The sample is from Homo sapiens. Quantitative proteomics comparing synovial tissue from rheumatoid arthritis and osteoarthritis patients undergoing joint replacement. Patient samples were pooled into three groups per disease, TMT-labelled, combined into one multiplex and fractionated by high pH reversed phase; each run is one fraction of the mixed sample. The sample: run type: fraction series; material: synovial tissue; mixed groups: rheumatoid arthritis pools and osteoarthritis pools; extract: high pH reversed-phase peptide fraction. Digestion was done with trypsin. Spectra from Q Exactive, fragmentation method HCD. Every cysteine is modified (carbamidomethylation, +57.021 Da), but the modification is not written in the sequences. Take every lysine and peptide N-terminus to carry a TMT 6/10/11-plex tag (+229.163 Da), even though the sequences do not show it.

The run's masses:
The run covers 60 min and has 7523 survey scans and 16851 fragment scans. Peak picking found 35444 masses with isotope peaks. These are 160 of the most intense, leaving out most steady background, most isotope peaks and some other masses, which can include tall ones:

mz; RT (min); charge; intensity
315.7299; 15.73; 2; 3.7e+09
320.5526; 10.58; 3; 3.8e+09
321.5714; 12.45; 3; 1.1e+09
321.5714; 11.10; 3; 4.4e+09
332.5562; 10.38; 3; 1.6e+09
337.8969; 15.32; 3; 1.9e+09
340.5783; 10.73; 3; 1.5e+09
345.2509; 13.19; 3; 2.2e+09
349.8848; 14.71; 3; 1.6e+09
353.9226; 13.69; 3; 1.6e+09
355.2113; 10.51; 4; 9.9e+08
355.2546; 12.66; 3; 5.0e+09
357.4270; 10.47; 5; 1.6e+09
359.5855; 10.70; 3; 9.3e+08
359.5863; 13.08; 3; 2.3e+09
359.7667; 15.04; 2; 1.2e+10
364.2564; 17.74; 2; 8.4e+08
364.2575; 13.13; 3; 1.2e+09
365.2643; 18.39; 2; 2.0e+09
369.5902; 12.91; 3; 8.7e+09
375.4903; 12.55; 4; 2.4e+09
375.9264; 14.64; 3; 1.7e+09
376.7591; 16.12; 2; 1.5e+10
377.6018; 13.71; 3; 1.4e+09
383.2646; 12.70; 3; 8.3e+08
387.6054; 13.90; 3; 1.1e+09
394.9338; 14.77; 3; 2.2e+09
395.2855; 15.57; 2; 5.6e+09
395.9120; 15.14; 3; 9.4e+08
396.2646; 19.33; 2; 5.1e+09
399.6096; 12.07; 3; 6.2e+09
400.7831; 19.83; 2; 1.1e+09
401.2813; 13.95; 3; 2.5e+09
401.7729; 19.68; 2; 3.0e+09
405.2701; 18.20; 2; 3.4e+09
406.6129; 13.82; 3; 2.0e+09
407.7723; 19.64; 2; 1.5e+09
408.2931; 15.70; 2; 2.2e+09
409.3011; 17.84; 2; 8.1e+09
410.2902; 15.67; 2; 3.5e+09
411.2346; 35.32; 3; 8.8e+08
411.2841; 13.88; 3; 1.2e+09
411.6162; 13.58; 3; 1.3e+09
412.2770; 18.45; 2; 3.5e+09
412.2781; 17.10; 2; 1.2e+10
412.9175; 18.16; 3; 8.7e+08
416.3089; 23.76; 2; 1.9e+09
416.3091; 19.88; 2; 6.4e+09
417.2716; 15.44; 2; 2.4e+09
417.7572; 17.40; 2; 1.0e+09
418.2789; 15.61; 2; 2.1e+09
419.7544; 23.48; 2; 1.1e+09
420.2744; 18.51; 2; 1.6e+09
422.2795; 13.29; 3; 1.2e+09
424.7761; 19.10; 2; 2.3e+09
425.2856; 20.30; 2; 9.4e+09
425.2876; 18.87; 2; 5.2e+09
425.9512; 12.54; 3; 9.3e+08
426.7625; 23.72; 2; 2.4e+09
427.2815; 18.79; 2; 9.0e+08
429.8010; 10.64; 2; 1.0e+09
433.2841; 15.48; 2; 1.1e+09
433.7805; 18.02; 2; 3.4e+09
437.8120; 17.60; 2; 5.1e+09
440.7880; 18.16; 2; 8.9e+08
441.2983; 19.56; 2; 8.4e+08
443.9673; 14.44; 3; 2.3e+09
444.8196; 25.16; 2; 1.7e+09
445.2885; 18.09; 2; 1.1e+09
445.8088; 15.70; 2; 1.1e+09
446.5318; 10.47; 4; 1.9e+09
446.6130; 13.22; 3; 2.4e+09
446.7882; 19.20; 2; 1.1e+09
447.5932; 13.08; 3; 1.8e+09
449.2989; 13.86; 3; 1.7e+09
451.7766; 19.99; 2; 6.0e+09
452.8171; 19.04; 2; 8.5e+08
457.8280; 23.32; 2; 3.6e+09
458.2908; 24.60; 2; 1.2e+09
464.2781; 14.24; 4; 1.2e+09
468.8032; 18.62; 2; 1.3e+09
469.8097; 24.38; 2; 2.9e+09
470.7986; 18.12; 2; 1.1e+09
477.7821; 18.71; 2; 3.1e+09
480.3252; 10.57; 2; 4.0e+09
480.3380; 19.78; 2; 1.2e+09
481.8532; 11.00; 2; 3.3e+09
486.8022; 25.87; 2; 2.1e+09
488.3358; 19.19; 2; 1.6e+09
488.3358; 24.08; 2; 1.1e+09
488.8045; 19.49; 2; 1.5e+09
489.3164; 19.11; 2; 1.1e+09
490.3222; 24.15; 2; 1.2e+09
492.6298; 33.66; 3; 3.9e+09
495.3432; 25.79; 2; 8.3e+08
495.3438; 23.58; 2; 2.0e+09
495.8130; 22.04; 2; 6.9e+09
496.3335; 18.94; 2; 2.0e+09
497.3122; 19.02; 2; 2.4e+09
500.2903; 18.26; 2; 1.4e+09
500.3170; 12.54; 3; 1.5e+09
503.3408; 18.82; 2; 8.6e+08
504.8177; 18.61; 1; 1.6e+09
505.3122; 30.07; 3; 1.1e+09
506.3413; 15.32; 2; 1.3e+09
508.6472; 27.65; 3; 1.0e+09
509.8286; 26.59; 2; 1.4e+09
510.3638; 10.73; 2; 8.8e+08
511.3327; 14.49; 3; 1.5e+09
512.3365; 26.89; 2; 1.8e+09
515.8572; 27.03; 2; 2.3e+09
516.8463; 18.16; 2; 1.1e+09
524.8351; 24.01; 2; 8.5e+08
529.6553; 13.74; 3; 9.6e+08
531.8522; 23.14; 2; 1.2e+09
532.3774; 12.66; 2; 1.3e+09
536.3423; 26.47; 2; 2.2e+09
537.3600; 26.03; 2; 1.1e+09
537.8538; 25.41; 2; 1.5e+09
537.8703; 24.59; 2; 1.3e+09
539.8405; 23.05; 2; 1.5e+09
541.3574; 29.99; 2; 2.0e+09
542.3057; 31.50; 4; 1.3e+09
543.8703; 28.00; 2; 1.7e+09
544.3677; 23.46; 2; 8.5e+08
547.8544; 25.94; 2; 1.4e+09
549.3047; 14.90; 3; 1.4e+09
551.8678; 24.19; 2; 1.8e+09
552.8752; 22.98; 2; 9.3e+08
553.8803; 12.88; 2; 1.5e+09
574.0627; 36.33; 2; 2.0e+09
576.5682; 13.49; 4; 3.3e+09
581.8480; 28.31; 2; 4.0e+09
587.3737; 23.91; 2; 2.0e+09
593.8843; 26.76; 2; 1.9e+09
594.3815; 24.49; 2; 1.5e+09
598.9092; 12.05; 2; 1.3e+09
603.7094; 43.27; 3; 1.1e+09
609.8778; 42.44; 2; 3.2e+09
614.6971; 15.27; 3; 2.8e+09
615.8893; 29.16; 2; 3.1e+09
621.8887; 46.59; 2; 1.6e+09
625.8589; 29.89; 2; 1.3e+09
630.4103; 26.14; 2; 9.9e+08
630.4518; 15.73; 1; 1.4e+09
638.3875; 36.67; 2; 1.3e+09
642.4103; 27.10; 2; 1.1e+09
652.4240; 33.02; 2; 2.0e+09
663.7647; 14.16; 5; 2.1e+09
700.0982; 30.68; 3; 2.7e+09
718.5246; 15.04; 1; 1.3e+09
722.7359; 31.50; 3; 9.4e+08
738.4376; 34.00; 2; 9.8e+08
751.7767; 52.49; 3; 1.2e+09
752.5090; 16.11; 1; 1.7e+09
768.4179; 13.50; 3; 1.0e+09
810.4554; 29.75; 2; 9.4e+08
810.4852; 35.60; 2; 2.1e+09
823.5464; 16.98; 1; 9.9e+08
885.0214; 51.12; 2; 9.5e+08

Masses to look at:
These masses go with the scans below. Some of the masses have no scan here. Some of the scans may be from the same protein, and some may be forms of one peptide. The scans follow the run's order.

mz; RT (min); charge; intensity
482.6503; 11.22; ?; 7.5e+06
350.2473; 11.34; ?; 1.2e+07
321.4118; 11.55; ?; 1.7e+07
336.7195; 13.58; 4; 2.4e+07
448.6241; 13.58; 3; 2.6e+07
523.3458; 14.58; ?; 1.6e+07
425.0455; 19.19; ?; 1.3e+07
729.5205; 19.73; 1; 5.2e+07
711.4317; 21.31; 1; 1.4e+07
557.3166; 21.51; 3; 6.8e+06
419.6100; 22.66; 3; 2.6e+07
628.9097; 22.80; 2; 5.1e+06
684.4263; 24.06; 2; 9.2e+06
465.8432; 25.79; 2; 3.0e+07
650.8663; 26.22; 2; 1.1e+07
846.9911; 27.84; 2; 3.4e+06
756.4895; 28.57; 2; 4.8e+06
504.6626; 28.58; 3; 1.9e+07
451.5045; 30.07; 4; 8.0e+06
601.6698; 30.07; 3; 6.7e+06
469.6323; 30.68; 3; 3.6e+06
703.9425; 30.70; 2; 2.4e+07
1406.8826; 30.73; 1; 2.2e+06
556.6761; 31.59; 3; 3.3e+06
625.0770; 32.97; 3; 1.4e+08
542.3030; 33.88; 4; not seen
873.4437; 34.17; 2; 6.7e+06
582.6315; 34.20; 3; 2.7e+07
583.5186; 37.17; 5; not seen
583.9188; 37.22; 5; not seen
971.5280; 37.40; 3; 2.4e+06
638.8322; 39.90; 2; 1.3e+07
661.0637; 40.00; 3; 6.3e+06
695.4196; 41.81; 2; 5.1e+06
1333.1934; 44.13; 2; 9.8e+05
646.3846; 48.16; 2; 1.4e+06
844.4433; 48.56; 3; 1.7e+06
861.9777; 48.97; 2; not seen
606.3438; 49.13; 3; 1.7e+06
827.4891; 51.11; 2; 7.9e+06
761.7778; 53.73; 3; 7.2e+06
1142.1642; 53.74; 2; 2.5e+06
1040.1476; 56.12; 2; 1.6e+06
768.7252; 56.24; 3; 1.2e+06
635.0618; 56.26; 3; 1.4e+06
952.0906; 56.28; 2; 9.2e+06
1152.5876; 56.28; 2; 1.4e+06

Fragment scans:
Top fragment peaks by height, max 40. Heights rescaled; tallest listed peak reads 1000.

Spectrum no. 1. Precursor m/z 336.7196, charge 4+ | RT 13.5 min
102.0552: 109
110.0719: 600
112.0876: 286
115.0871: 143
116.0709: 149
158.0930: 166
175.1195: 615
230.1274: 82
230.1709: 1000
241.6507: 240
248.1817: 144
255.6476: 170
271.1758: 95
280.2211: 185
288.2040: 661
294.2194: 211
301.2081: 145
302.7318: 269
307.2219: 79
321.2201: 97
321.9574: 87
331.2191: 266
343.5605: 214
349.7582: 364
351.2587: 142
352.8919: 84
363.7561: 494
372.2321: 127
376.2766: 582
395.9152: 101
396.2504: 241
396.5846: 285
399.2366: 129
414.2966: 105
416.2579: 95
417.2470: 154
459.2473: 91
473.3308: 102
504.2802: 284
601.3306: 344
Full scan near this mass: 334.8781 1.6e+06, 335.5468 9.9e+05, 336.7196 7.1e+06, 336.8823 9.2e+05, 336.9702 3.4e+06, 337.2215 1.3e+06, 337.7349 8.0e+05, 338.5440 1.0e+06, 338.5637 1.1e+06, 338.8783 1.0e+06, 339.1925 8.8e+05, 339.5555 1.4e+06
Assignments:
- imm E, 102.06
- imm R-NH3, 112.09
- y1-NH3, 158.09
- y1, 175.12
- intact tag, 230.17
- y2-NH3, 271.18
- y2, 288.20
- b1++, 294.22
- b5+++, 352.89
- b2-NH3++, 363.76
- y3-H2O, 399.24
- y3, 417.25
- y4, 504.28
- y5, 601.33
Hits:
- KRPSELR [0.99]
From: von Willebrand factor (VWF, P04275)

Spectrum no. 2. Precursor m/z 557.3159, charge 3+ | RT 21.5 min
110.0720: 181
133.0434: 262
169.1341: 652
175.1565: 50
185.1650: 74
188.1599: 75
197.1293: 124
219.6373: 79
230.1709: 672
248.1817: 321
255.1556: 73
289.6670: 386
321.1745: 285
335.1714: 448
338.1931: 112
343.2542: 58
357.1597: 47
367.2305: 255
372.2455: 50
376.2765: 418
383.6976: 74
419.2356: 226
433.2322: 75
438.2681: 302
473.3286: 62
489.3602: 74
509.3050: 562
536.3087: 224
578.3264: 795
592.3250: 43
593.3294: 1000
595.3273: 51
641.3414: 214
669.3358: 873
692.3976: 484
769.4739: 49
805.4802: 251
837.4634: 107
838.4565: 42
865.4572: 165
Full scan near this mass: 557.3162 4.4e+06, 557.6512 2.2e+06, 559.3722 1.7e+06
Assignments:
- imm H, 110.07
- imm C(cam), 133.04
- int(PV-CO), 169.13
- int(PV), 197.13
- b2++, 219.64
- intact tag, 230.17
- b3++, 255.16
- b4++, 335.17
- y4-NH3++, 338.19
- int(CPV), 357.16
- b1, 367.23
- y1, 376.28
- b5++, 383.70
- b6++, 433.23
- b2, 438.27
- b3, 509.31
- y2, 536.31
- y3, 593.33
- a4, 641.34
- b4, 669.34
- y4, 692.40
- y5, 805.48
- a6, 837.46
- b6, 865.46
Hits:
- HAACPVLVGCK [0.99]
From: Prolyl 4-hydroxylase subunit alpha-2 (P4HA2, O15460)

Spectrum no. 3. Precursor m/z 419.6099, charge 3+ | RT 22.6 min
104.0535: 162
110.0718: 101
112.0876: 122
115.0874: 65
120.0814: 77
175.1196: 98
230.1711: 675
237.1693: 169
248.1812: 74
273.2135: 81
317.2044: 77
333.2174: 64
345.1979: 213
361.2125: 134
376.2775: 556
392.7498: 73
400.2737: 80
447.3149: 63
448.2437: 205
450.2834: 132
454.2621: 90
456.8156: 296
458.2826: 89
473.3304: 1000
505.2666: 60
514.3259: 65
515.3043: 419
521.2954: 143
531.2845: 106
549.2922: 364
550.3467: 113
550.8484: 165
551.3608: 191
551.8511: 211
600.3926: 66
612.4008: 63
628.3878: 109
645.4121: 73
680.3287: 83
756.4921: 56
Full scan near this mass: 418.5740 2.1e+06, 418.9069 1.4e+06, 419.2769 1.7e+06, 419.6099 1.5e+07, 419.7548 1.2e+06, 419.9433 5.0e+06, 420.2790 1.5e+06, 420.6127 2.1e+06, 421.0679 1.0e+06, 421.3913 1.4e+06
Assignments:
- imm R-NH3, 112.09
- intact tag, 230.17
- y2++, 237.17
- a1, 317.20
- b1, 345.20
- y1, 376.28
- b5++, 392.75
- y5++, 400.27
- y6++, 456.82
- b2, 458.28
- y2, 473.33
- b3, 515.30
- a4, 600.39
- y3-NH3, 612.40
- b4, 628.39
Hits:
- DLGLRPK [0.99]
From: Carboxypeptidase Q (CPQ, Q9Y646)

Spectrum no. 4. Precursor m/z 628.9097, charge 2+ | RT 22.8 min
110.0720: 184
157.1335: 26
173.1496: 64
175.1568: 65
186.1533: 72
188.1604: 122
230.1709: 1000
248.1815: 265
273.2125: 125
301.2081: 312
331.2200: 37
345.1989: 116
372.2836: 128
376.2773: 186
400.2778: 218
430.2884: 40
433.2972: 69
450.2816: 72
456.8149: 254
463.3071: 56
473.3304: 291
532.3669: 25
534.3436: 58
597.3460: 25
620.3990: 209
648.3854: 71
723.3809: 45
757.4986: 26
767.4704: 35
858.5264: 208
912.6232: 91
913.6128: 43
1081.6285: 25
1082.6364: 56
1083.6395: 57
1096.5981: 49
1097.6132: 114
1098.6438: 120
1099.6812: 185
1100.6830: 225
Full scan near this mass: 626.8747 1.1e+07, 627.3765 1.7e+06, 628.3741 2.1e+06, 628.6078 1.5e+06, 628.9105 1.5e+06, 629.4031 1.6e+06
The same neutral mass as scan 3, in a different charge state and at about the same time. The peaks in common include scan 3's b1, y1, y2 and y6++.
Assignments:
- intact tag, 230.17
- b1, 345.20
- y1, 376.28
- a2, 430.29
- y6++, 456.81
- y2, 473.33
- precursor-NH3++, 620.40
- b5-NH3, 767.47
- y6, 912.62
Hits:
- DLGLRPK [0.95]
From: Carboxypeptidase Q (CPQ, Q9Y646)

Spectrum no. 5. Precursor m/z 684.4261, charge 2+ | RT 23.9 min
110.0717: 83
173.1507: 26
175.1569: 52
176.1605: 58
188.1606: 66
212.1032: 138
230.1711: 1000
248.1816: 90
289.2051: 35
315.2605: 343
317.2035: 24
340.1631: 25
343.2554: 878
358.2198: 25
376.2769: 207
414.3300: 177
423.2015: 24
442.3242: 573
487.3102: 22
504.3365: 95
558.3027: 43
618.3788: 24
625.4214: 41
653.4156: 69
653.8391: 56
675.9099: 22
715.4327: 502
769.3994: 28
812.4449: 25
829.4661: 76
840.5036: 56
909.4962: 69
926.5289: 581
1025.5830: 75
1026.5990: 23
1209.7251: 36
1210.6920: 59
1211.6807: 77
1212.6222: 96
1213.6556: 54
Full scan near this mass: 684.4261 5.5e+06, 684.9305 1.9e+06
Assignments:
- int(PN), 212.10
- intact tag, 230.17
- a1, 315.26
- int(PNQ), 340.16
- b1, 343.26
- y4++, 358.22
- y1, 376.28
- a2, 414.33
- int(PNPN), 423.20
- b2, 442.32
- y2-NH3, 487.31
- y2, 504.34
- y3, 618.38
- a4, 625.42
- b4, 653.42
- precursor-NH3++, 675.91
- y4, 715.43
- y5-NH3, 812.44
- y6-NH3, 909.50
- y6, 926.53
Hits:
- LVPNPNQK [0.99]
From: Thrombospondin-3 (THBS3, P49746)

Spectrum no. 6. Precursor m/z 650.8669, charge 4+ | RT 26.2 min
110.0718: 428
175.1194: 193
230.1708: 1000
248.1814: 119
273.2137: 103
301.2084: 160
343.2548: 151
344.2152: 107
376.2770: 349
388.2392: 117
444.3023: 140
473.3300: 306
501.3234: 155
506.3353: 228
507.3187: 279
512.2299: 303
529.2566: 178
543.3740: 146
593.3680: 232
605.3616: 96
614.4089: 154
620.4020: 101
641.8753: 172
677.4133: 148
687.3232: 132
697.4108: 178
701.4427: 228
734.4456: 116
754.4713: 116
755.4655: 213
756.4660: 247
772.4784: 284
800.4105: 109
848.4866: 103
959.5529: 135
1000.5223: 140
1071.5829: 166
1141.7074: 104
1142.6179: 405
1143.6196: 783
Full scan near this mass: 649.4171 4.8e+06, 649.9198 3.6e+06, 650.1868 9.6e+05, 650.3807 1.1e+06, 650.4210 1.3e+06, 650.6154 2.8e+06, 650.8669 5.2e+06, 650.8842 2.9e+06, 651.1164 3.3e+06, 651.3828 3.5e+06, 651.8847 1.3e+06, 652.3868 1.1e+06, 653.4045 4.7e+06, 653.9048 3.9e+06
Assignments:
- imm H, 110.07
- intact tag, 230.17
- y1, 376.28
- b5++, 506.34
- y2, 507.32
- b7++, 593.37
- y3, 620.40
- b9++, 677.41
- y4, 734.45
- y5, 848.49
Hits:
- KVPLDSSPATCHNNIMK via the M+1 peak [0.99]
From: von Willebrand factor (VWF, P04275)

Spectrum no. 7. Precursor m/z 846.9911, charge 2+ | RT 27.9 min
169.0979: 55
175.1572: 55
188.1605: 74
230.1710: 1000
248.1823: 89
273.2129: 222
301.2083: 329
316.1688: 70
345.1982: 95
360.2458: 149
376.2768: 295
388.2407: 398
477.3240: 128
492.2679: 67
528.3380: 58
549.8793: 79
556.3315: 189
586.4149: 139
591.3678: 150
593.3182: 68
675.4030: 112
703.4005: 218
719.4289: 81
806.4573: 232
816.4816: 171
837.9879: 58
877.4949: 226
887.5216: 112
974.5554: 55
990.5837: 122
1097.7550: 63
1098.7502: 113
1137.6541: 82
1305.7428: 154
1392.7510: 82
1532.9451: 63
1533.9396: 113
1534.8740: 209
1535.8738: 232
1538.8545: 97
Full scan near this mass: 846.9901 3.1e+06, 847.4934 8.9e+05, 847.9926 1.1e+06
Assignments:
- int(PA), 169.10
- intact tag, 230.17
- a1, 273.21
- b1, 301.21
- int(PAF), 316.17
- a2, 360.25
- y1, 376.28
- b2, 388.24
- y2, 477.32
- a4, 528.34
- b4, 556.33
- y3, 591.37
- a5, 675.40
- b5, 703.40
- y4, 719.43
- y5, 806.46
- b6, 816.48
- precursor-H2O++, 837.99
- y6, 877.49
- b7, 887.52
- b8, 974.56
- y7, 990.58
- y8, 1137.65
- y10, 1305.74
Hits:
- ASPAFLASQNTK [0.99]
From: Pregnancy zone protein (PZP, P20742)

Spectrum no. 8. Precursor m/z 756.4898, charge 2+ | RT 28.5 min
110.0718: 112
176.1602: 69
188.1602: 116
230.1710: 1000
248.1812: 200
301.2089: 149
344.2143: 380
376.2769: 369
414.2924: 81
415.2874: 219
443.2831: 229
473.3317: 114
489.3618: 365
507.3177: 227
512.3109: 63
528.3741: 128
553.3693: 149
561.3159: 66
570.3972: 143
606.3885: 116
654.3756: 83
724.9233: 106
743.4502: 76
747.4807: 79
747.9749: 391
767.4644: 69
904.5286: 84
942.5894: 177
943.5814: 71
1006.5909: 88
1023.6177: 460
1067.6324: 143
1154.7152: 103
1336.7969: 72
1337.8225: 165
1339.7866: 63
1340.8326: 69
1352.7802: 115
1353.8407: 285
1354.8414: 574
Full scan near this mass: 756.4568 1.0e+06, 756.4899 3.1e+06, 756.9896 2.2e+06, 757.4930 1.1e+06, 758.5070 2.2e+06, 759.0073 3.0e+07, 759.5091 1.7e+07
Assignments:
- intact tag, 230.17
- b1, 301.21
- y1, 376.28
- b2, 414.29
- y2, 489.36
- b7++, 512.31
- b3-NH3, 553.37
- b3, 570.40
- y8++, 606.39
- precursor-H2O++, 747.48
- precursor-NH3++, 747.97
- y6, 942.59
- b7-NH3, 1006.59
- b7, 1023.62
Hits:
- AIRPQIDLK [0.95]
From: DNA-dependent protein kinase catalytic subunit (PRKDC, P78527)

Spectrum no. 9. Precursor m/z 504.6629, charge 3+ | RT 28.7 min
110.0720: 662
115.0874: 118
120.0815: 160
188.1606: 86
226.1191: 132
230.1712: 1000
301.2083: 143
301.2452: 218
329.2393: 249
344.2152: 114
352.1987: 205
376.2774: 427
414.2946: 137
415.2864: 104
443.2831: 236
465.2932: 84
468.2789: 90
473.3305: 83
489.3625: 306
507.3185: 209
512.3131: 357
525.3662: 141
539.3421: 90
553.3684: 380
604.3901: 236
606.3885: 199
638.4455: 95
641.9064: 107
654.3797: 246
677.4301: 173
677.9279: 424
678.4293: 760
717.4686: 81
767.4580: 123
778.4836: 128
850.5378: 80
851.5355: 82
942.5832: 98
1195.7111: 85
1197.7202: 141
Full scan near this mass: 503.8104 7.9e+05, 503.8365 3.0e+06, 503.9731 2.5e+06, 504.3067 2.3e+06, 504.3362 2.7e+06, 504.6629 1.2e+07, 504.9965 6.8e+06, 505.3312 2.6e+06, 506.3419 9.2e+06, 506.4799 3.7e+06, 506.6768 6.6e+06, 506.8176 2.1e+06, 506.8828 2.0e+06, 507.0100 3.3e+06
The same neutral mass as scan 8, in a different charge state and at about the same time. Recurring here: that scan's b1, b2, b7++, y1, y2, y6 and y8++.
Assignments:
- intact tag, 230.17
- b1, 301.21
- y1, 376.28
- b2, 414.29
- y2, 489.36
- b7++, 512.31
- b3-NH3, 553.37
- y3, 604.39
- y8++, 606.39
- y4, 717.47
- b5-NH3, 778.48
- y6, 942.58
Hits:
- AIRPQIDLK [0.99]
From: DNA-dependent protein kinase catalytic subunit (PRKDC, P78527)

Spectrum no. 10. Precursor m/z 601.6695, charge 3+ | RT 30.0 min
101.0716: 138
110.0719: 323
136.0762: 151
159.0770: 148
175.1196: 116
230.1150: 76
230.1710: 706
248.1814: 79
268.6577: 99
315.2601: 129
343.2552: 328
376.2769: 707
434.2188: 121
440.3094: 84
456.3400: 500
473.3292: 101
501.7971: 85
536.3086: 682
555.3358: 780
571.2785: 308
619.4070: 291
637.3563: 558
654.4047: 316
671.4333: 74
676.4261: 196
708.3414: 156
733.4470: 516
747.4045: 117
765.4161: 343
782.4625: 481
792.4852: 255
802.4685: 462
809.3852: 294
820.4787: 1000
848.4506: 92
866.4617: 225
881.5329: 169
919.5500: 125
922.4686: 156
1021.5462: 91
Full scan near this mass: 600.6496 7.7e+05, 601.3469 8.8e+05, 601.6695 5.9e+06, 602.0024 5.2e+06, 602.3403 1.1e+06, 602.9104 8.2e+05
Assignments:
- imm Q, 101.07
- imm H, 110.07
- y1, 175.12
- intact tag, 230.17
- y3, 434.22
- b2, 440.31
- b3, 555.34
- y4, 571.28
- b4, 654.40
- y5, 708.34
- b5, 782.46
- y6, 809.39
- b6, 881.53
- y7, 922.47
- y8, 1021.55
Hits:
- PIDVQVITHHMQR [0.99]
From: Actin-related protein 3 (ACTR3, P61158)

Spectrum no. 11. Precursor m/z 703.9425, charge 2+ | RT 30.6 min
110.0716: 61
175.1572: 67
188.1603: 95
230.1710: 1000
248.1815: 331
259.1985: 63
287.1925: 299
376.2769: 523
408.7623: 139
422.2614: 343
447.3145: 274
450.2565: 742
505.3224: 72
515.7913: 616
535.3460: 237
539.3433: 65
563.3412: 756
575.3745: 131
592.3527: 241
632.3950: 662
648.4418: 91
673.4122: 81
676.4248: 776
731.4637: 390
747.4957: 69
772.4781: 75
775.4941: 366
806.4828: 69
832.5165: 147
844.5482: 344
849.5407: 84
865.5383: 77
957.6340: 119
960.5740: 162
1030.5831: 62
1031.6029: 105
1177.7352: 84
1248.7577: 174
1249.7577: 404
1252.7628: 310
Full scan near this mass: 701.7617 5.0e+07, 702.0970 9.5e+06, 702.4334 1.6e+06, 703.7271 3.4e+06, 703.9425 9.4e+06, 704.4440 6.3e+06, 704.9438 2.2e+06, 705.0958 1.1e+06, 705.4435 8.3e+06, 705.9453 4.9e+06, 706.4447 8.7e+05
Assignments:
- intact tag, 230.17
- a1, 259.20
- b1, 287.19
- y1, 376.28
- a2, 422.26
- y2, 447.31
- b2, 450.26
- a3, 535.35
- b3, 563.34
- y3, 575.37
- y4, 632.40
- b4, 676.42
- y5, 731.46
- a5, 747.50
- b5, 775.49
- b6, 832.52
- y6, 844.55
- y7, 957.63
- b7, 960.57
- b8, 1031.60
Hits:
- GYILVGQAK [0.99]
From: C4b-binding protein alpha chain (C4BPA, P04003)

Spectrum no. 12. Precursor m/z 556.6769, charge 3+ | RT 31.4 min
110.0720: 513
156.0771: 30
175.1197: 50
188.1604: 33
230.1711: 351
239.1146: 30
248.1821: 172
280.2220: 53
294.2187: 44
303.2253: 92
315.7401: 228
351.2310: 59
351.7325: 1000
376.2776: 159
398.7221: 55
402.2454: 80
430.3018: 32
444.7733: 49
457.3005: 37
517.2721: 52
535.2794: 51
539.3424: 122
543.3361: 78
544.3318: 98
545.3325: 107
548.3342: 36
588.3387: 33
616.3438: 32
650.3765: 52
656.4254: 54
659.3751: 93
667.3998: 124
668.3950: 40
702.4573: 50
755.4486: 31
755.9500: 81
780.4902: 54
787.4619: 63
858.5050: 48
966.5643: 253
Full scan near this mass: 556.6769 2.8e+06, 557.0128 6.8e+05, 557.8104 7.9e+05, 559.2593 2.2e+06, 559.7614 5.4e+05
Assignments:
- intact tag, 230.17
- b1++, 294.22
- b2++, 351.73
- y1, 376.28
- b3++, 444.77
- y2, 539.34
- y3-NH3, 650.38
- y3, 667.40
- b2, 702.46
- y4, 780.49
- y5, 966.56
Hits:
- KN(+0.98)WIQYK [0.99]
From: Fibrinogen gamma chain (FGG, P02679)

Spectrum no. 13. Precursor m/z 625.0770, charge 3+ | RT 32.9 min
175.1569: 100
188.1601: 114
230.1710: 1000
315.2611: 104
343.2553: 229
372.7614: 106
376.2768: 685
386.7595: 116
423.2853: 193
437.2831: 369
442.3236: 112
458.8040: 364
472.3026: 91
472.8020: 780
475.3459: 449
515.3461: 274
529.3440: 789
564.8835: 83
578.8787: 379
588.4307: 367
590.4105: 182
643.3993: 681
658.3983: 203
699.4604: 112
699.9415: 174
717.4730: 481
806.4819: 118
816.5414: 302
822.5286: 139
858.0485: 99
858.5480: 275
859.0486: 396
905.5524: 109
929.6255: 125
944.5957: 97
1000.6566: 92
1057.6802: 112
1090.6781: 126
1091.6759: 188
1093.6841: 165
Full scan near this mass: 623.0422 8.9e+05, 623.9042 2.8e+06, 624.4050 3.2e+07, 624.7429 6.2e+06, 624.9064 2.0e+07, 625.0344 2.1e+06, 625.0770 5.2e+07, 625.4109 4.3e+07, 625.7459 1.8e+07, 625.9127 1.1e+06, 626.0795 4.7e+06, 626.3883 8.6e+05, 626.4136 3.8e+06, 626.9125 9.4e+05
Assignments:
- intact tag, 230.17
- y1, 376.28
- b4++, 472.80
- b5++, 529.34
- y3, 588.43
- b7++, 643.40
- y8-H2O++, 699.46
- y8-NH3++, 699.94
- y5, 816.54
- y6, 929.63
- b4, 944.60
- b5, 1057.68
Hits:
- DLEKLDLVIK [0.50]
- DLEKLDLIVK [0.15]
From: DNA repair protein REV1 (REV1, Q9UBZ9), if the peptide is right

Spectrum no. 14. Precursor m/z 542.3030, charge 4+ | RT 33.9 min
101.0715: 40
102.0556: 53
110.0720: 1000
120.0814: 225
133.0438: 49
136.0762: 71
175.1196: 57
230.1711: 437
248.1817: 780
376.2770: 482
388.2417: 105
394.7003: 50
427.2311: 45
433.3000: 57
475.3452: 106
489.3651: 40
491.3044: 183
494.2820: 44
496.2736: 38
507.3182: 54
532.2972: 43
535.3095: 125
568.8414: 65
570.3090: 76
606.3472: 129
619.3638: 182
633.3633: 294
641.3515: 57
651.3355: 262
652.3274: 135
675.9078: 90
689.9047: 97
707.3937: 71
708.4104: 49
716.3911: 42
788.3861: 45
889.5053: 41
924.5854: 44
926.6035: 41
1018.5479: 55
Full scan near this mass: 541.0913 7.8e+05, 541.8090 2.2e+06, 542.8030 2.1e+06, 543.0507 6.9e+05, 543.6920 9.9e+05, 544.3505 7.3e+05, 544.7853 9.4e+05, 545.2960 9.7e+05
Assignments:
- imm E, 102.06
- imm H, 110.07
- imm C(cam), 133.04
- intact tag, 230.17
- y1, 376.28
- b6++, 427.23
- y2, 475.35
- b8++, 532.30
- b5, 716.39
Hits:
- GVGWSHPLPQ(+0.98)CEIVK [0.30]
- GVGWSHPLPQCEIVK via the M+1 peak [0.20]
From: C4b-binding protein alpha chain (C4BPA, P04003), if the peptide is right

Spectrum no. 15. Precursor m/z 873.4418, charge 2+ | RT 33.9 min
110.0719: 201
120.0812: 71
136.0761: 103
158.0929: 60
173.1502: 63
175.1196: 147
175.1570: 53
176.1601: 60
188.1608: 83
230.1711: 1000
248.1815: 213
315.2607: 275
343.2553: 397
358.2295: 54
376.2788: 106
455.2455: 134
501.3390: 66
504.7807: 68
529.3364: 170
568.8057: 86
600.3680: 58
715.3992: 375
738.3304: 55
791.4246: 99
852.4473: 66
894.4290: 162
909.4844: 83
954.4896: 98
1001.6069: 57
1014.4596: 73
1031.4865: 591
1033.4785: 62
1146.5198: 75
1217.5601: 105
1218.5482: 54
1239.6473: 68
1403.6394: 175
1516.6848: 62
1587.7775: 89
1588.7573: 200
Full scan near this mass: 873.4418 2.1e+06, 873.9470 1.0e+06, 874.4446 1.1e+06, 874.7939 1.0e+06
Assignments:
- imm H, 110.07
- imm F, 120.08
- y1-NH3, 158.09
- y1, 175.12
- intact tag, 230.17
- a1, 315.26
- b1, 343.26
- b6++, 455.25
- a2, 501.34
- b7++, 504.78
- b2, 529.34
- b8++, 568.81
- b3, 600.37
- b4, 715.40
- y6, 738.33
- b5, 852.45
- y8, 894.43
- b6, 909.48
- y9-NH3, 1014.46
- y9, 1031.49
- y10, 1146.52
- y11, 1217.56
- y12, 1403.64
Hits:
- LWADHGVQACFGR [0.99]
From: Guanine nucleotide-binding protein G(i) subunit alpha-2 (GNAI2, P04899)

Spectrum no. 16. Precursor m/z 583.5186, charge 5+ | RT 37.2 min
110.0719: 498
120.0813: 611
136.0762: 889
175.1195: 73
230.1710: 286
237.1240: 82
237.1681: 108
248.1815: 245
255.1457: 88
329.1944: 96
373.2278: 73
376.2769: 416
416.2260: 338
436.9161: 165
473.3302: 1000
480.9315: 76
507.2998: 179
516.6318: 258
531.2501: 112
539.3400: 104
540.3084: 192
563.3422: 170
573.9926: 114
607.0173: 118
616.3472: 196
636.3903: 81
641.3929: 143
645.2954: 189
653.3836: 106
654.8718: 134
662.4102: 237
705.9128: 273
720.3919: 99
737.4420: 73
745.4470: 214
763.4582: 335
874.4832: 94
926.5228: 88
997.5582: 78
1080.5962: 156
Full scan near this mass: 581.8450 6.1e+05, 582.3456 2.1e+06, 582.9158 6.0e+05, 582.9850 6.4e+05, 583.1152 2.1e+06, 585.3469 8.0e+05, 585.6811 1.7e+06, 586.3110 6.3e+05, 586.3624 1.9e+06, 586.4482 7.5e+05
Assignments:
- imm H, 110.07
- imm F, 120.08
- imm Y, 136.08
- intact tag, 230.17
- y1, 376.28
- b8+++, 436.92
- y2, 539.34
- y3, 653.38
- b8++, 654.87
- b9++, 720.39
Hits:
- KPDVSHGEMVSGFGPIYNYK via the M+1 peak [0.70]
From: C4b-binding protein alpha chain (C4BPA, P04003), if the peptide is right

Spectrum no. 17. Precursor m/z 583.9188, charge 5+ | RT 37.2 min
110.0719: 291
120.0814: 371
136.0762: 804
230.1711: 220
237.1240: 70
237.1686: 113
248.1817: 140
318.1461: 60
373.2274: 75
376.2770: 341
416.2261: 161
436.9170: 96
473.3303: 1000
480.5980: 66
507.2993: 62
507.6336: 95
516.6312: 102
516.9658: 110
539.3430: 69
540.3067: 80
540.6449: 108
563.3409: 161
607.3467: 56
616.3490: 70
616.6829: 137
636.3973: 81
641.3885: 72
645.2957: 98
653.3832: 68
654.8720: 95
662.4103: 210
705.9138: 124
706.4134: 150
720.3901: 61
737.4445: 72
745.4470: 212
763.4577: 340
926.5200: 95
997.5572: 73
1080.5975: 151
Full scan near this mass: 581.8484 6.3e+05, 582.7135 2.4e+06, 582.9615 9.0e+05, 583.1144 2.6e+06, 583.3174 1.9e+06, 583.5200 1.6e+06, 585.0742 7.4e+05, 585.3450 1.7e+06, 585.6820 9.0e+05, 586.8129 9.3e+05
Assignments:
- imm H, 110.07
- imm F, 120.08
- imm Y, 136.08
- intact tag, 230.17
- y1, 376.28
- b8+++, 436.92
- b9+++, 480.60
- y2, 539.34
- y3, 653.38
- b8++, 654.87
- b9++, 720.39
Hits:
- KPDVSHGEMVSGFGPIYNYK via the M+3 peak [0.50]
From: C4b-binding protein alpha chain (C4BPA, P04003), if the peptide is right

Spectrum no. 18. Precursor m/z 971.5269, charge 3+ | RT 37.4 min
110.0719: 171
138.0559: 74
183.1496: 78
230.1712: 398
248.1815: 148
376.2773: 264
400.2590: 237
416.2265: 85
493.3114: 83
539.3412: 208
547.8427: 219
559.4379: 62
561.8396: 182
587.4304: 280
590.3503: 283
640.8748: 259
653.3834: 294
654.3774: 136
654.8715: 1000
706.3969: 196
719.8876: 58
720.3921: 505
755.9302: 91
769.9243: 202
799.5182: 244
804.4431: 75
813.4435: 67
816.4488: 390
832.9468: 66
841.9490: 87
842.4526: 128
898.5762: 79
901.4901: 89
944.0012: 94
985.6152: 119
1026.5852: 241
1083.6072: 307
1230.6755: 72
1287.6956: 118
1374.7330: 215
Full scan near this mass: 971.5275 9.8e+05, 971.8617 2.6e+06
Assignments:
- imm H, 110.07
- intact tag, 230.17
- y1, 376.28
- b3++, 400.26
- b5++, 493.31
- y2, 539.34
- a1, 559.44
- b6++, 561.84
- b1, 587.43
- b7++, 590.35
- y3, 653.38
- b8++, 654.87
- b9++, 720.39
- b10++, 769.92
- b3, 799.52
- b11-H2O++, 804.44
- b11++, 813.44
- y4, 816.45
- b12-H2O++, 832.95
- b12++, 841.95
- b12++ M+1, 842.45
- b4, 898.58
- b14++, 944.00
- b5, 985.62
- y6, 1026.59
- y7, 1083.61
- y8, 1230.68
- y9, 1287.70
- y10, 1374.73
Hits:
- KPDVSHGEMVSGFGPIYNYK [0.99]
From: C4b-binding protein alpha chain (C4BPA, P04003)

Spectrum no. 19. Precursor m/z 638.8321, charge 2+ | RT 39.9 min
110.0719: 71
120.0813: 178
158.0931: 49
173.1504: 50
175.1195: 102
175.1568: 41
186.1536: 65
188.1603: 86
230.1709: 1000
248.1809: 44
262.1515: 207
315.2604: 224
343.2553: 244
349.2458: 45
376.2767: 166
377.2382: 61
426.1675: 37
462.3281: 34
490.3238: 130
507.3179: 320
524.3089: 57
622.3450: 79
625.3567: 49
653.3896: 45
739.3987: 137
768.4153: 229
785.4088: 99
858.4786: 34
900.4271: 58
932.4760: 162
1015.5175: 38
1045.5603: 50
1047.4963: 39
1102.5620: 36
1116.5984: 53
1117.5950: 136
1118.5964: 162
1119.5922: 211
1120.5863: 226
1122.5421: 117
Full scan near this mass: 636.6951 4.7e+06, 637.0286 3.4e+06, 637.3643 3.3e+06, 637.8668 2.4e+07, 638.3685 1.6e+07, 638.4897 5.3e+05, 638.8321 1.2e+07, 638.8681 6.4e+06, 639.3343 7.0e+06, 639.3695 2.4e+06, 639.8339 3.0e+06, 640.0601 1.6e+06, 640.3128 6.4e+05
Assignments:
- imm F, 120.08
- y1-NH3, 158.09
- y1, 175.12
- intact tag, 230.17
- y2, 262.15
- a1, 349.25
- b1, 377.24
- b2, 524.31
- b3, 625.36
- b4, 739.40
- y7, 900.43
- b6, 1015.52
Hits:
- FFTNFESR [0.99]
From: Pyridoxine-5'-phosphate oxidase (PNPO, Q9NVS9)

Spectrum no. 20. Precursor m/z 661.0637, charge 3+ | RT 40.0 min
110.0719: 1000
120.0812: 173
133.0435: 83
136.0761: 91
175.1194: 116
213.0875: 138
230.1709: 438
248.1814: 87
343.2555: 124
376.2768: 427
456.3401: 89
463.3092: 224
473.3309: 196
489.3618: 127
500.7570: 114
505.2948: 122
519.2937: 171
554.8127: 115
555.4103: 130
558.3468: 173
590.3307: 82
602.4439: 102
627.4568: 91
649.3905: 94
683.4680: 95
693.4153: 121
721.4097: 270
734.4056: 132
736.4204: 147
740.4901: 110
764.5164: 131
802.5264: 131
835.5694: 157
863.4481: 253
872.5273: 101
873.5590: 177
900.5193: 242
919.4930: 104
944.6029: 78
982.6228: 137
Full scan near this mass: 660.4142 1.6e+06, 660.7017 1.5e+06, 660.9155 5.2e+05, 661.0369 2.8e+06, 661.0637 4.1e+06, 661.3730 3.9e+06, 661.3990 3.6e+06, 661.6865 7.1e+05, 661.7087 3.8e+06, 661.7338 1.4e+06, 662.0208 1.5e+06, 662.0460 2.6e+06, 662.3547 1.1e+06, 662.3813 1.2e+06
Assignments:
- imm H, 110.07
- imm C(cam), 133.04
- intact tag, 230.17
- b1, 343.26
- y1, 376.28
- b2, 456.34
- y2, 489.36
- b7++, 519.29
- b8++, 554.81
- b3, 555.41
- b9++, 590.33
- y3, 602.44
- b4, 683.47
- b5, 740.49
- y5, 802.53
- a6, 872.53
- y6, 873.56
- b6, 900.52
- y7, 944.60
Hits:
- ILVQGCHAAAELIK [0.99]
From: Beta-2-syntrophin (SNTB2, Q13425)

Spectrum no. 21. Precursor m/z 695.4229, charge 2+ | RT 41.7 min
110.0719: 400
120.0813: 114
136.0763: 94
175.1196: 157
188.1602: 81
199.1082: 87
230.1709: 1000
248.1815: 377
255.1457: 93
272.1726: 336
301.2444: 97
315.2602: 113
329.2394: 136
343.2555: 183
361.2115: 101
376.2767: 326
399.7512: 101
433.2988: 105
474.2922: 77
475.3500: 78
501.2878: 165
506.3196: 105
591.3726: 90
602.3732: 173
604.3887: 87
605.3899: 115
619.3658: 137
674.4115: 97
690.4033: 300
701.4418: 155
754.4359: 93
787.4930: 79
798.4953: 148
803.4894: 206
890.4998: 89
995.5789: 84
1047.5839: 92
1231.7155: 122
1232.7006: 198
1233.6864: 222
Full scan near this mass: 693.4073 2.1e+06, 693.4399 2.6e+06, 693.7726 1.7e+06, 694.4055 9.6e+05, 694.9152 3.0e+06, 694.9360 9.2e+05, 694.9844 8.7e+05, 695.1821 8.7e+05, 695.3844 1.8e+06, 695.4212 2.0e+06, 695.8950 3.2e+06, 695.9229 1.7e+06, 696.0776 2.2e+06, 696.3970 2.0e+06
Assignments:
- imm Y, 136.08
- y1, 175.12
- intact tag, 230.17
- y2-NH3, 255.15
- y2, 272.17
- a1, 315.26
- b1, 343.26
- b2, 506.32
- b3, 605.39
- b5-H2O, 787.49
- y9, 1047.58
Hits:
- IYVISLAEPR [0.99]
From: Aspartate--tRNA ligase, cytoplasmic (DARS1, P14868)

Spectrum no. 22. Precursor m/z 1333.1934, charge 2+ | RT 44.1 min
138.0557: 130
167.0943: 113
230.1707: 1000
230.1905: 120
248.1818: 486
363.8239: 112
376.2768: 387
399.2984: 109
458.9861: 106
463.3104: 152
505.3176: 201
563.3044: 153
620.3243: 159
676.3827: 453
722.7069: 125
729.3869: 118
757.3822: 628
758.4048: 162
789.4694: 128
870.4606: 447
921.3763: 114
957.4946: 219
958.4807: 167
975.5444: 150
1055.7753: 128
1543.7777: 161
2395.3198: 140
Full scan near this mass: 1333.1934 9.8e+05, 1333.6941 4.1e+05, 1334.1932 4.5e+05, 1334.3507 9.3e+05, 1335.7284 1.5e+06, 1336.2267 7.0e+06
Assignments:
- intact tag, 230.17
- y1, 376.28
- y2, 505.32
- b3, 563.30
- b4, 620.32
- y4, 676.38
- a5, 729.39
- b5, 757.38
- y5, 789.47
- b6, 870.46
- b7, 957.49
- y6, 975.54
- b13, 1543.78
Hits:
- EGFGHLSPTGTTEFWLGNEK [0.99]
From: Fibrinogen gamma chain (FGG, P02679)

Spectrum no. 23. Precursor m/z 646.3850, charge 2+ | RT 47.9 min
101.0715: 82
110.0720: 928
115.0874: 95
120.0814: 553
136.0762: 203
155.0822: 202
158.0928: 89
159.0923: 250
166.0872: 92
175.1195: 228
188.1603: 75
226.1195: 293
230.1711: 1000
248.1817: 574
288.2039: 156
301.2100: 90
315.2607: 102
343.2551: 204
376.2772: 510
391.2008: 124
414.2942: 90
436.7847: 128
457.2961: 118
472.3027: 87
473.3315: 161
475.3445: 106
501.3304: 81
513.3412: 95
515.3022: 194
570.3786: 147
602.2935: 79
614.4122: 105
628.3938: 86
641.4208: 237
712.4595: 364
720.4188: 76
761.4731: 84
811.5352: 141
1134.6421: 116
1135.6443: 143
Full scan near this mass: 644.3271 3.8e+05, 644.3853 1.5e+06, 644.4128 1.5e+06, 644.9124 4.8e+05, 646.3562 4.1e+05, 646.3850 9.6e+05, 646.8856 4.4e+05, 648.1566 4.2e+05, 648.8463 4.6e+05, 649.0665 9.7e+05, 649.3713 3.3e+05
Assignments:
- imm F, 120.08
- y1-NH3, 158.09
- y1, 175.12
- intact tag, 230.17
- y2, 288.20
- b1, 301.21
- b2, 414.29
- a3, 473.33
- b3, 501.33
- b4, 614.41
- b5, 761.47
Hits:
- ALSIFNELR [0.99]
From: Cell division cycle protein 23 homolog (CDC23, Q9UJX2)

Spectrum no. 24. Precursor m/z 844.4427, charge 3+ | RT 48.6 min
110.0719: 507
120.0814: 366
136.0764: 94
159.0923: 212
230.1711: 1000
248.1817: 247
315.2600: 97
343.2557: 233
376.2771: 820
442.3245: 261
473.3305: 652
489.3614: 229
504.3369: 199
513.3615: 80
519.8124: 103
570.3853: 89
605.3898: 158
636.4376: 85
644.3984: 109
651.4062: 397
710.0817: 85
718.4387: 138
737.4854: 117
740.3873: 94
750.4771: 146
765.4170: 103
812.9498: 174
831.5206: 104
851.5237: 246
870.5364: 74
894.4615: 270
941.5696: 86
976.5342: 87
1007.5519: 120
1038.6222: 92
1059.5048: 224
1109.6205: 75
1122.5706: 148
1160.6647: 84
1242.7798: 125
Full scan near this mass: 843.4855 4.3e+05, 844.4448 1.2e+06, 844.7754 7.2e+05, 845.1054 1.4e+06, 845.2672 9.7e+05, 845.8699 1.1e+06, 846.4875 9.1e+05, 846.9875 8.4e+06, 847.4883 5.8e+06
Assignments:
- imm F, 120.08
- imm Y, 136.08
- imm W, 159.09
- intact tag, 230.17
- a1, 315.26
- b1, 343.26
- y1, 376.28
- b2, 442.32
- y2, 504.34
- b3, 605.39
- y3, 651.41
- y4, 750.48
- b4, 765.42
- y5, 851.52
- b5, 894.46
- b6, 1007.55
- b7, 1122.57
Hits:
- LVYCEIDGSGNGWTVFQK [0.99]
From: Fibrinogen gamma chain (FGG, P02679)

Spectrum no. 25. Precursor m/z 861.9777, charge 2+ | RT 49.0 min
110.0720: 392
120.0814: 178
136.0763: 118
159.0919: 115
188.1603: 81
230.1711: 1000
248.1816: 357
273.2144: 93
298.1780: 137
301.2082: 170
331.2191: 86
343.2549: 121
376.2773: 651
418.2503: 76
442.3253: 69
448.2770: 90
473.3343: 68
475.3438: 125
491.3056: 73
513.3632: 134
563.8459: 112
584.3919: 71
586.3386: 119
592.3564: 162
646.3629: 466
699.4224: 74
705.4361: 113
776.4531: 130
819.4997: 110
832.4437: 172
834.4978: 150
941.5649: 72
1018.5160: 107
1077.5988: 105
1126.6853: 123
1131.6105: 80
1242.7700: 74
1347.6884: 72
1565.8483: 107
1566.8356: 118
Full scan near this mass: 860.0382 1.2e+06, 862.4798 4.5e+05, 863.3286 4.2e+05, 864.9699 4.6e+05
Assignments:
- imm W, 159.09
- intact tag, 230.17
- b1, 331.22
- y1, 376.28
- b2, 418.25
- y2, 491.31
- y3, 592.36
- b4, 646.36
- y4, 705.44
- b5, 832.44
- b6, 1018.52
- y6, 1077.60
- b7, 1131.61
- b9, 1347.69
Hits:
- TSLDWWITDK [0.99]
From: Lysosome membrane protein 2 (SCARB2, Q14108)

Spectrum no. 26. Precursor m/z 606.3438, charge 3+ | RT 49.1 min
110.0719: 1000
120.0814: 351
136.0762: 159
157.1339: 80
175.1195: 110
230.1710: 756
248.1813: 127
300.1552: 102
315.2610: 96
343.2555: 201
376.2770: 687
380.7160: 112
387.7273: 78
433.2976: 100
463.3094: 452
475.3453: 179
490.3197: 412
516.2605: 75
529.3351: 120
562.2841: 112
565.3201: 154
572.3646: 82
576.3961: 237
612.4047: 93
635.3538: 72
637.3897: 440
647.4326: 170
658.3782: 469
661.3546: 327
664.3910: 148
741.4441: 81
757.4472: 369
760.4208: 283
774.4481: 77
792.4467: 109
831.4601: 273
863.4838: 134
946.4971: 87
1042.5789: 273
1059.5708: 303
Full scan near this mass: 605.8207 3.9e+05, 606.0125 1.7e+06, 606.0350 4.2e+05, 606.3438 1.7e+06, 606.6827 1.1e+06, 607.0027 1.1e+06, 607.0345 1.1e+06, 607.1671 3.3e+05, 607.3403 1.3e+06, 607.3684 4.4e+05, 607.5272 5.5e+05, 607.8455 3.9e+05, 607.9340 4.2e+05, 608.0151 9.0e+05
Assignments: -
Hits: not identified

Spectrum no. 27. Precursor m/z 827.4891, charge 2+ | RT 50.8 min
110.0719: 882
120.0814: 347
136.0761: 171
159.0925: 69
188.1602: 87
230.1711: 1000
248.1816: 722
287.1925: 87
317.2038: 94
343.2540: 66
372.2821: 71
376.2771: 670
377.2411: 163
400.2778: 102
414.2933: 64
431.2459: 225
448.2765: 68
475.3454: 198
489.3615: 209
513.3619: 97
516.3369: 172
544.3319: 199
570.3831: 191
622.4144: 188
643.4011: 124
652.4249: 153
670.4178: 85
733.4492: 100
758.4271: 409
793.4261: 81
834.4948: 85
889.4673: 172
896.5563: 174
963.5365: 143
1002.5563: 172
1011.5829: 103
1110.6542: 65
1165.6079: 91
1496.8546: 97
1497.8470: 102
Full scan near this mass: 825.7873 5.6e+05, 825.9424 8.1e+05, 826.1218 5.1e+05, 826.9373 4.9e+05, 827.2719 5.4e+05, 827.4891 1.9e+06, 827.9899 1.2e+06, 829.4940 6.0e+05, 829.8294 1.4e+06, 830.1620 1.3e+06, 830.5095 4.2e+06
Assignments:
- imm Y, 136.08
- intact tag, 230.17
- b1, 317.20
- y1, 376.28
- b2, 431.25
- y2, 489.36
- a3, 516.34
- b3, 544.33
- b4, 643.40
- y3, 652.42
- b5, 758.43
- b6, 889.47
- y5, 896.56
- b7, 1002.56
- y6, 1011.58
- y7, 1110.65
- b8, 1165.61
Hits:
- SNIVDMLYLK [0.99]
From: Metal transporter CNNM3 (CNNM3, Q8NE01)

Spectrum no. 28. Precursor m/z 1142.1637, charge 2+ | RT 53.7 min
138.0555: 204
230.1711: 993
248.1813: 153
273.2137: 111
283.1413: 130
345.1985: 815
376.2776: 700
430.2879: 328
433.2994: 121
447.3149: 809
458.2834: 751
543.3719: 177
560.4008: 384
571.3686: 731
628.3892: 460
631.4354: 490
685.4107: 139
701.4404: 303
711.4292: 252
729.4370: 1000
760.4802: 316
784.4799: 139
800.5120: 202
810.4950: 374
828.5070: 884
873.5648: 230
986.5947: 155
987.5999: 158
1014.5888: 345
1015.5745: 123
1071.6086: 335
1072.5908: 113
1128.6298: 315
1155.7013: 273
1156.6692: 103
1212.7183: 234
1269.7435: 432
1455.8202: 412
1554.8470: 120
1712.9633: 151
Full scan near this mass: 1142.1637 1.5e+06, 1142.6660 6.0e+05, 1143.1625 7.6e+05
Assignments:
- intact tag, 230.17
- int(PAN), 283.14
- b1, 345.20
- y1, 376.28
- a2, 430.29
- y2, 447.31
- b2, 458.28
- a3, 543.37
- y3, 560.40
- b3, 571.37
- b4, 628.39
- y4, 631.44
- a5, 701.44
- b5-H2O, 711.43
- b5, 729.44
- y5, 760.48
- a6, 800.51
- b6-H2O, 810.50
- b6, 828.51
- y6, 873.56
- a7, 986.59
- y7, 987.60
- b7, 1014.59
- b8, 1071.61
- b9, 1128.63
- y9, 1155.70
- y10, 1212.72
- y11, 1269.74
- y12, 1455.82
- y15, 1712.96
Hits:
- DLLGTVWGGPANLEAIAK [0.99]
From: Ethylmalonyl-CoA decarboxylase (ECHDC1, Q9NTX5)

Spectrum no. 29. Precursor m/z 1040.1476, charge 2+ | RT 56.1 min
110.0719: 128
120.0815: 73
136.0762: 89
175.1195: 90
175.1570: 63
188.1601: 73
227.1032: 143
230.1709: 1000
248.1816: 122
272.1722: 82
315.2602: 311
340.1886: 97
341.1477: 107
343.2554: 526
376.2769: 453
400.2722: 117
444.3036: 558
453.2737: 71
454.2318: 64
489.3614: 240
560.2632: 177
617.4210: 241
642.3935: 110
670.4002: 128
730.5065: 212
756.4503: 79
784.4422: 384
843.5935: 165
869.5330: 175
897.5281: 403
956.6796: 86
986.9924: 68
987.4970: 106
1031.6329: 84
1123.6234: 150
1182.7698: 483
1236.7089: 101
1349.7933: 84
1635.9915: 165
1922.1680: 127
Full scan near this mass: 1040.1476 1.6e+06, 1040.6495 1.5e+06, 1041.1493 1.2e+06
Assignments:
- int(PE), 227.10
- intact tag, 230.17
- a1, 315.26
- int(LPQ(+0.98)), 340.19
- int(PEN), 341.15
- b1, 343.26
- y1, 376.28
- b2, 444.30
- int(LPQ(+0.98)I), 453.27
- int(PENL), 454.23
- y2, 489.36
- y3, 617.42
- b4, 670.40
- y4, 730.51
- a5, 756.45
- b5, 784.44
- y5, 843.59
- a6, 869.53
- b6, 897.53
- y6, 956.68
- precursor-NH3++, 1031.63
- b8, 1123.62
- y8, 1182.77
- b9, 1236.71
- b10, 1349.79
- y12, 1635.99
Hits:
- ITPENLPQ(+0.98)ILLQLK [0.98]
From: Matrin-3 (MATR3, P43243)

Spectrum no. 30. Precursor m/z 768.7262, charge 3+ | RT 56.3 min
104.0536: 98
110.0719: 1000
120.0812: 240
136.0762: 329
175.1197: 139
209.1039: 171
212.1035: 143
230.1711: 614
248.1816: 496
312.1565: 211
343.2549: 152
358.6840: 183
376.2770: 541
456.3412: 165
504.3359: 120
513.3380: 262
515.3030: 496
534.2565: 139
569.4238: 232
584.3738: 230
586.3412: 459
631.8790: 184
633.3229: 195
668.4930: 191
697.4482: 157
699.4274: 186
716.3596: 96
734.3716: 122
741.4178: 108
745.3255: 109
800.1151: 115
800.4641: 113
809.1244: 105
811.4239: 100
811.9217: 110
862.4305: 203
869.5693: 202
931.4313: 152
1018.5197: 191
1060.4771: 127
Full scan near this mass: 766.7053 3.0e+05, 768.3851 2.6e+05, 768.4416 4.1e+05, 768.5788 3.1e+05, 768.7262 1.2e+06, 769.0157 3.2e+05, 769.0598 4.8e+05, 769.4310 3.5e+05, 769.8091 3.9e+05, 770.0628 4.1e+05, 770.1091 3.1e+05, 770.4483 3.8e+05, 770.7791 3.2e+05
Assignments:
- imm M, 104.05
- imm F, 120.08
- imm Y, 136.08
- y1, 175.12
- intact tag, 230.17
- b3, 534.26
- b4, 633.32
- b5-H2O, 716.36
- b5, 734.37
- b6, 862.43
- y7, 931.43
- b8, 1018.52
- y8, 1060.48
Hits:
- GSCVTQVGLLESVYEMFR [0.99]
From: DNA-dependent protein kinase catalytic subunit (PRKDC, P78527)

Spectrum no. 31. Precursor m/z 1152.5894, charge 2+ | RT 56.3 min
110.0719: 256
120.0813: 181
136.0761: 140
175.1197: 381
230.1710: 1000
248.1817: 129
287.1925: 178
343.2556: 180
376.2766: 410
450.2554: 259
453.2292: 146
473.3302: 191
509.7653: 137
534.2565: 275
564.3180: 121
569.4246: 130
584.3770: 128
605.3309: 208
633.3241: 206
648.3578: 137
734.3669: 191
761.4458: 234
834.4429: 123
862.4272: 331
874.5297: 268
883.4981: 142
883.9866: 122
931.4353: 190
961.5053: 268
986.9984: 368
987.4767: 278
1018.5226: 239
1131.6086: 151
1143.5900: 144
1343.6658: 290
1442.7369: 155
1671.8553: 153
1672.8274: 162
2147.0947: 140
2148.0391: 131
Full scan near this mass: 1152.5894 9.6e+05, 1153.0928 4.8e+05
The same neutral mass as scan 30, in a different charge state and at about the same time. The peaks in common include that scan's b3, b4, b5, b6, b8, y1 and y7.
Assignments:
- imm F, 120.08
- imm Y, 136.08
- y1, 175.12
- intact tag, 230.17
- b1, 287.19
- y3, 453.23
- b3, 534.26
- a4, 605.33
- b4, 633.32
- b5, 734.37
- b6, 862.43
- y7, 931.44
- b7, 961.51
- b8, 1018.52
- b9, 1131.61
- precursor-H2O++, 1143.59
- y11, 1343.67
- y12, 1442.74
- y14, 1671.86
Hits:
- GSCVTQVGLLESVYEMFR [0.99]
From: DNA-dependent protein kinase catalytic subunit (PRKDC, P78527)

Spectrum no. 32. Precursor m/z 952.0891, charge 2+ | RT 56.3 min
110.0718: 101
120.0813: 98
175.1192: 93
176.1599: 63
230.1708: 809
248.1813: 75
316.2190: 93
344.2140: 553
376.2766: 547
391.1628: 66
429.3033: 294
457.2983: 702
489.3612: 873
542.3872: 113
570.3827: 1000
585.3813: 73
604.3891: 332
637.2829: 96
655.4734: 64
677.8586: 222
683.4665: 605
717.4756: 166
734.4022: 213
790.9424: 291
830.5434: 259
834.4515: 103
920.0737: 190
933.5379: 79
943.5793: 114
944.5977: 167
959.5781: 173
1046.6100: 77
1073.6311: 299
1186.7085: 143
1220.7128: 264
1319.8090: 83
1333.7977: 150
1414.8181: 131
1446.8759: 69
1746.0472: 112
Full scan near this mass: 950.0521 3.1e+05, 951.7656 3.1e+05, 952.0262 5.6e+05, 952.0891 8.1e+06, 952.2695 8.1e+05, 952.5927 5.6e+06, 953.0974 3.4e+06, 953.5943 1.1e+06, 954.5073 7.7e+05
Assignments:
- imm F, 120.08
- intact tag, 230.17
- a1, 316.22
- b1, 344.21
- y1, 376.28
- int(FEN), 391.16
- a2, 429.30
- b2, 457.30
- y2, 489.36
- a3, 542.39
- b3, 570.38
- y3, 604.39
- a4, 655.47
- b4, 683.47
- y4, 717.48
- b5, 830.54
- precursor-NH3++, 943.58
- y6, 944.60
- b6, 959.58
- b7, 1073.63
- b8, 1186.71
- y8, 1220.71
- y9, 1333.80
- b10, 1414.82
- y10, 1446.88
Hits:
- NLLIFENLIDLK [0.99]
From: DNA-dependent protein kinase catalytic subunit (PRKDC, P78527)

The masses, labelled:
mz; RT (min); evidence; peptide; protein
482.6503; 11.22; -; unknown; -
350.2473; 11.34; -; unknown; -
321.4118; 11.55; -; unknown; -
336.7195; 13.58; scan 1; KRPSELR; VWF
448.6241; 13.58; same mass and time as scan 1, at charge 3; KRPSELR; VWF
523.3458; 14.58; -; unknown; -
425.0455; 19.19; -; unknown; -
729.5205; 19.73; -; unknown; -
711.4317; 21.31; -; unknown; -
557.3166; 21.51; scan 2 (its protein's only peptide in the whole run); HAACPVLVGCK; P4HA2 (rests on one peptide)
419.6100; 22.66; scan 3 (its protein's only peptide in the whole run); DLGLRPK; CPQ (rests on one peptide)
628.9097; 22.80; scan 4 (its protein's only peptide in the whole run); DLGLRPK; CPQ (rests on one peptide)
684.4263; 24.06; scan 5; LVPNPNQK; THBS3
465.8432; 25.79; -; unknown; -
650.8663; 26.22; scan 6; KVPLDSSPATCHNNIMK via the M+1 peak; VWF
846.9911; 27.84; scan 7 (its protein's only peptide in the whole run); ASPAFLASQNTK; PZP (rests on one peptide)
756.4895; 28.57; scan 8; AIRPQIDLK; PRKDC
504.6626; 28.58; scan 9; AIRPQIDLK; PRKDC
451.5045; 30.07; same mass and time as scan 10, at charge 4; PIDVQVITHHMQR; ACTR3
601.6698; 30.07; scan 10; PIDVQVITHHMQR; ACTR3
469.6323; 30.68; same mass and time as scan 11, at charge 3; GYILVGQAK; C4BPA
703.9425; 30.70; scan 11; GYILVGQAK; C4BPA
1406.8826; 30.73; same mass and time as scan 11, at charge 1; GYILVGQAK; C4BPA
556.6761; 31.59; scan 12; KN(+0.98)WIQYK; FGG
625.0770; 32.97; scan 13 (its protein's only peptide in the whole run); DLEKLDLVIK (only a guess); REV1, if the peptide is right (rests on one peptide)
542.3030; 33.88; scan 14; GVGWSHPLPQ(+0.98)CEIVK (only a guess); C4BPA, if the peptide is right
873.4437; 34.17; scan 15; LWADHGVQACFGR; GNAI2
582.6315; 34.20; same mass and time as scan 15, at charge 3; LWADHGVQACFGR; GNAI2
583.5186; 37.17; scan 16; KPDVSHGEMVSGFGPIYNYK via the M+1 peak (uncertain); C4BPA, if the peptide is right
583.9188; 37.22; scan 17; KPDVSHGEMVSGFGPIYNYK via the M+3 peak (uncertain); C4BPA, if the peptide is right
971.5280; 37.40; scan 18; KPDVSHGEMVSGFGPIYNYK; C4BPA
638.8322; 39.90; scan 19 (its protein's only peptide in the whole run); FFTNFESR; PNPO (rests on one peptide)
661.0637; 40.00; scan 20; ILVQGCHAAAELIK; SNTB2
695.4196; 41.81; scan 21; IYVISLAEPR; DARS1
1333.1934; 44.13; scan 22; EGFGHLSPTGTTEFWLGNEK; FGG
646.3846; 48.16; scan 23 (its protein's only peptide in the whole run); ALSIFNELR; CDC23 (rests on one peptide)
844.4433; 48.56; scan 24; LVYCEIDGSGNGWTVFQK; FGG
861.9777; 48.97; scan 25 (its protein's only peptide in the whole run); TSLDWWITDK; SCARB2 (rests on one peptide)
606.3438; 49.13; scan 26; unknown; -
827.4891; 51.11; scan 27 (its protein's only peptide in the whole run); SNIVDMLYLK; CNNM3 (rests on one peptide)
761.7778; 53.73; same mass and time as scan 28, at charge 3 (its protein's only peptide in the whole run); DLLGTVWGGPANLEAIAK; ECHDC1 (rests on one peptide)
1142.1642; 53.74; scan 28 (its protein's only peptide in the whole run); DLLGTVWGGPANLEAIAK; ECHDC1 (rests on one peptide)
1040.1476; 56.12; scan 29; ITPENLPQ(+0.98)ILLQLK; MATR3
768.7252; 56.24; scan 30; GSCVTQVGLLESVYEMFR; PRKDC
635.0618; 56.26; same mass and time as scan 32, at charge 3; NLLIFENLIDLK; PRKDC
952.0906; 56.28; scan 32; NLLIFENLIDLK; PRKDC
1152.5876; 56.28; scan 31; GSCVTQVGLLESVYEMFR; PRKDC

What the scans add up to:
- Scans 1 and 6: 2 peptides of von Willebrand factor (VWF, P04275). These scans cover residues 1036-1052 and 1335-1341 of its 2813 residues.
- Scans 8, 9, 30, 31 and 32: 3 peptides of DNA-dependent protein kinase catalytic subunit (PRKDC, P78527). These scans cover residues 255-263, 1789-1806 and 1974-1985 of its 4128 residues.
- Scans 11 and 18: 2 peptides of C4b-binding protein alpha chain (C4BPA, P04003). These scans cover residues 241-260 and 457-465 of its 597 residues. Scans 14, 16 and 17 may belong here too.
- Scans 12, 22 and 24: 3 peptides of Fibrinogen gamma chain (FGG, P02679). These scans cover residues 205-222 and 232-258 of its 453 residues.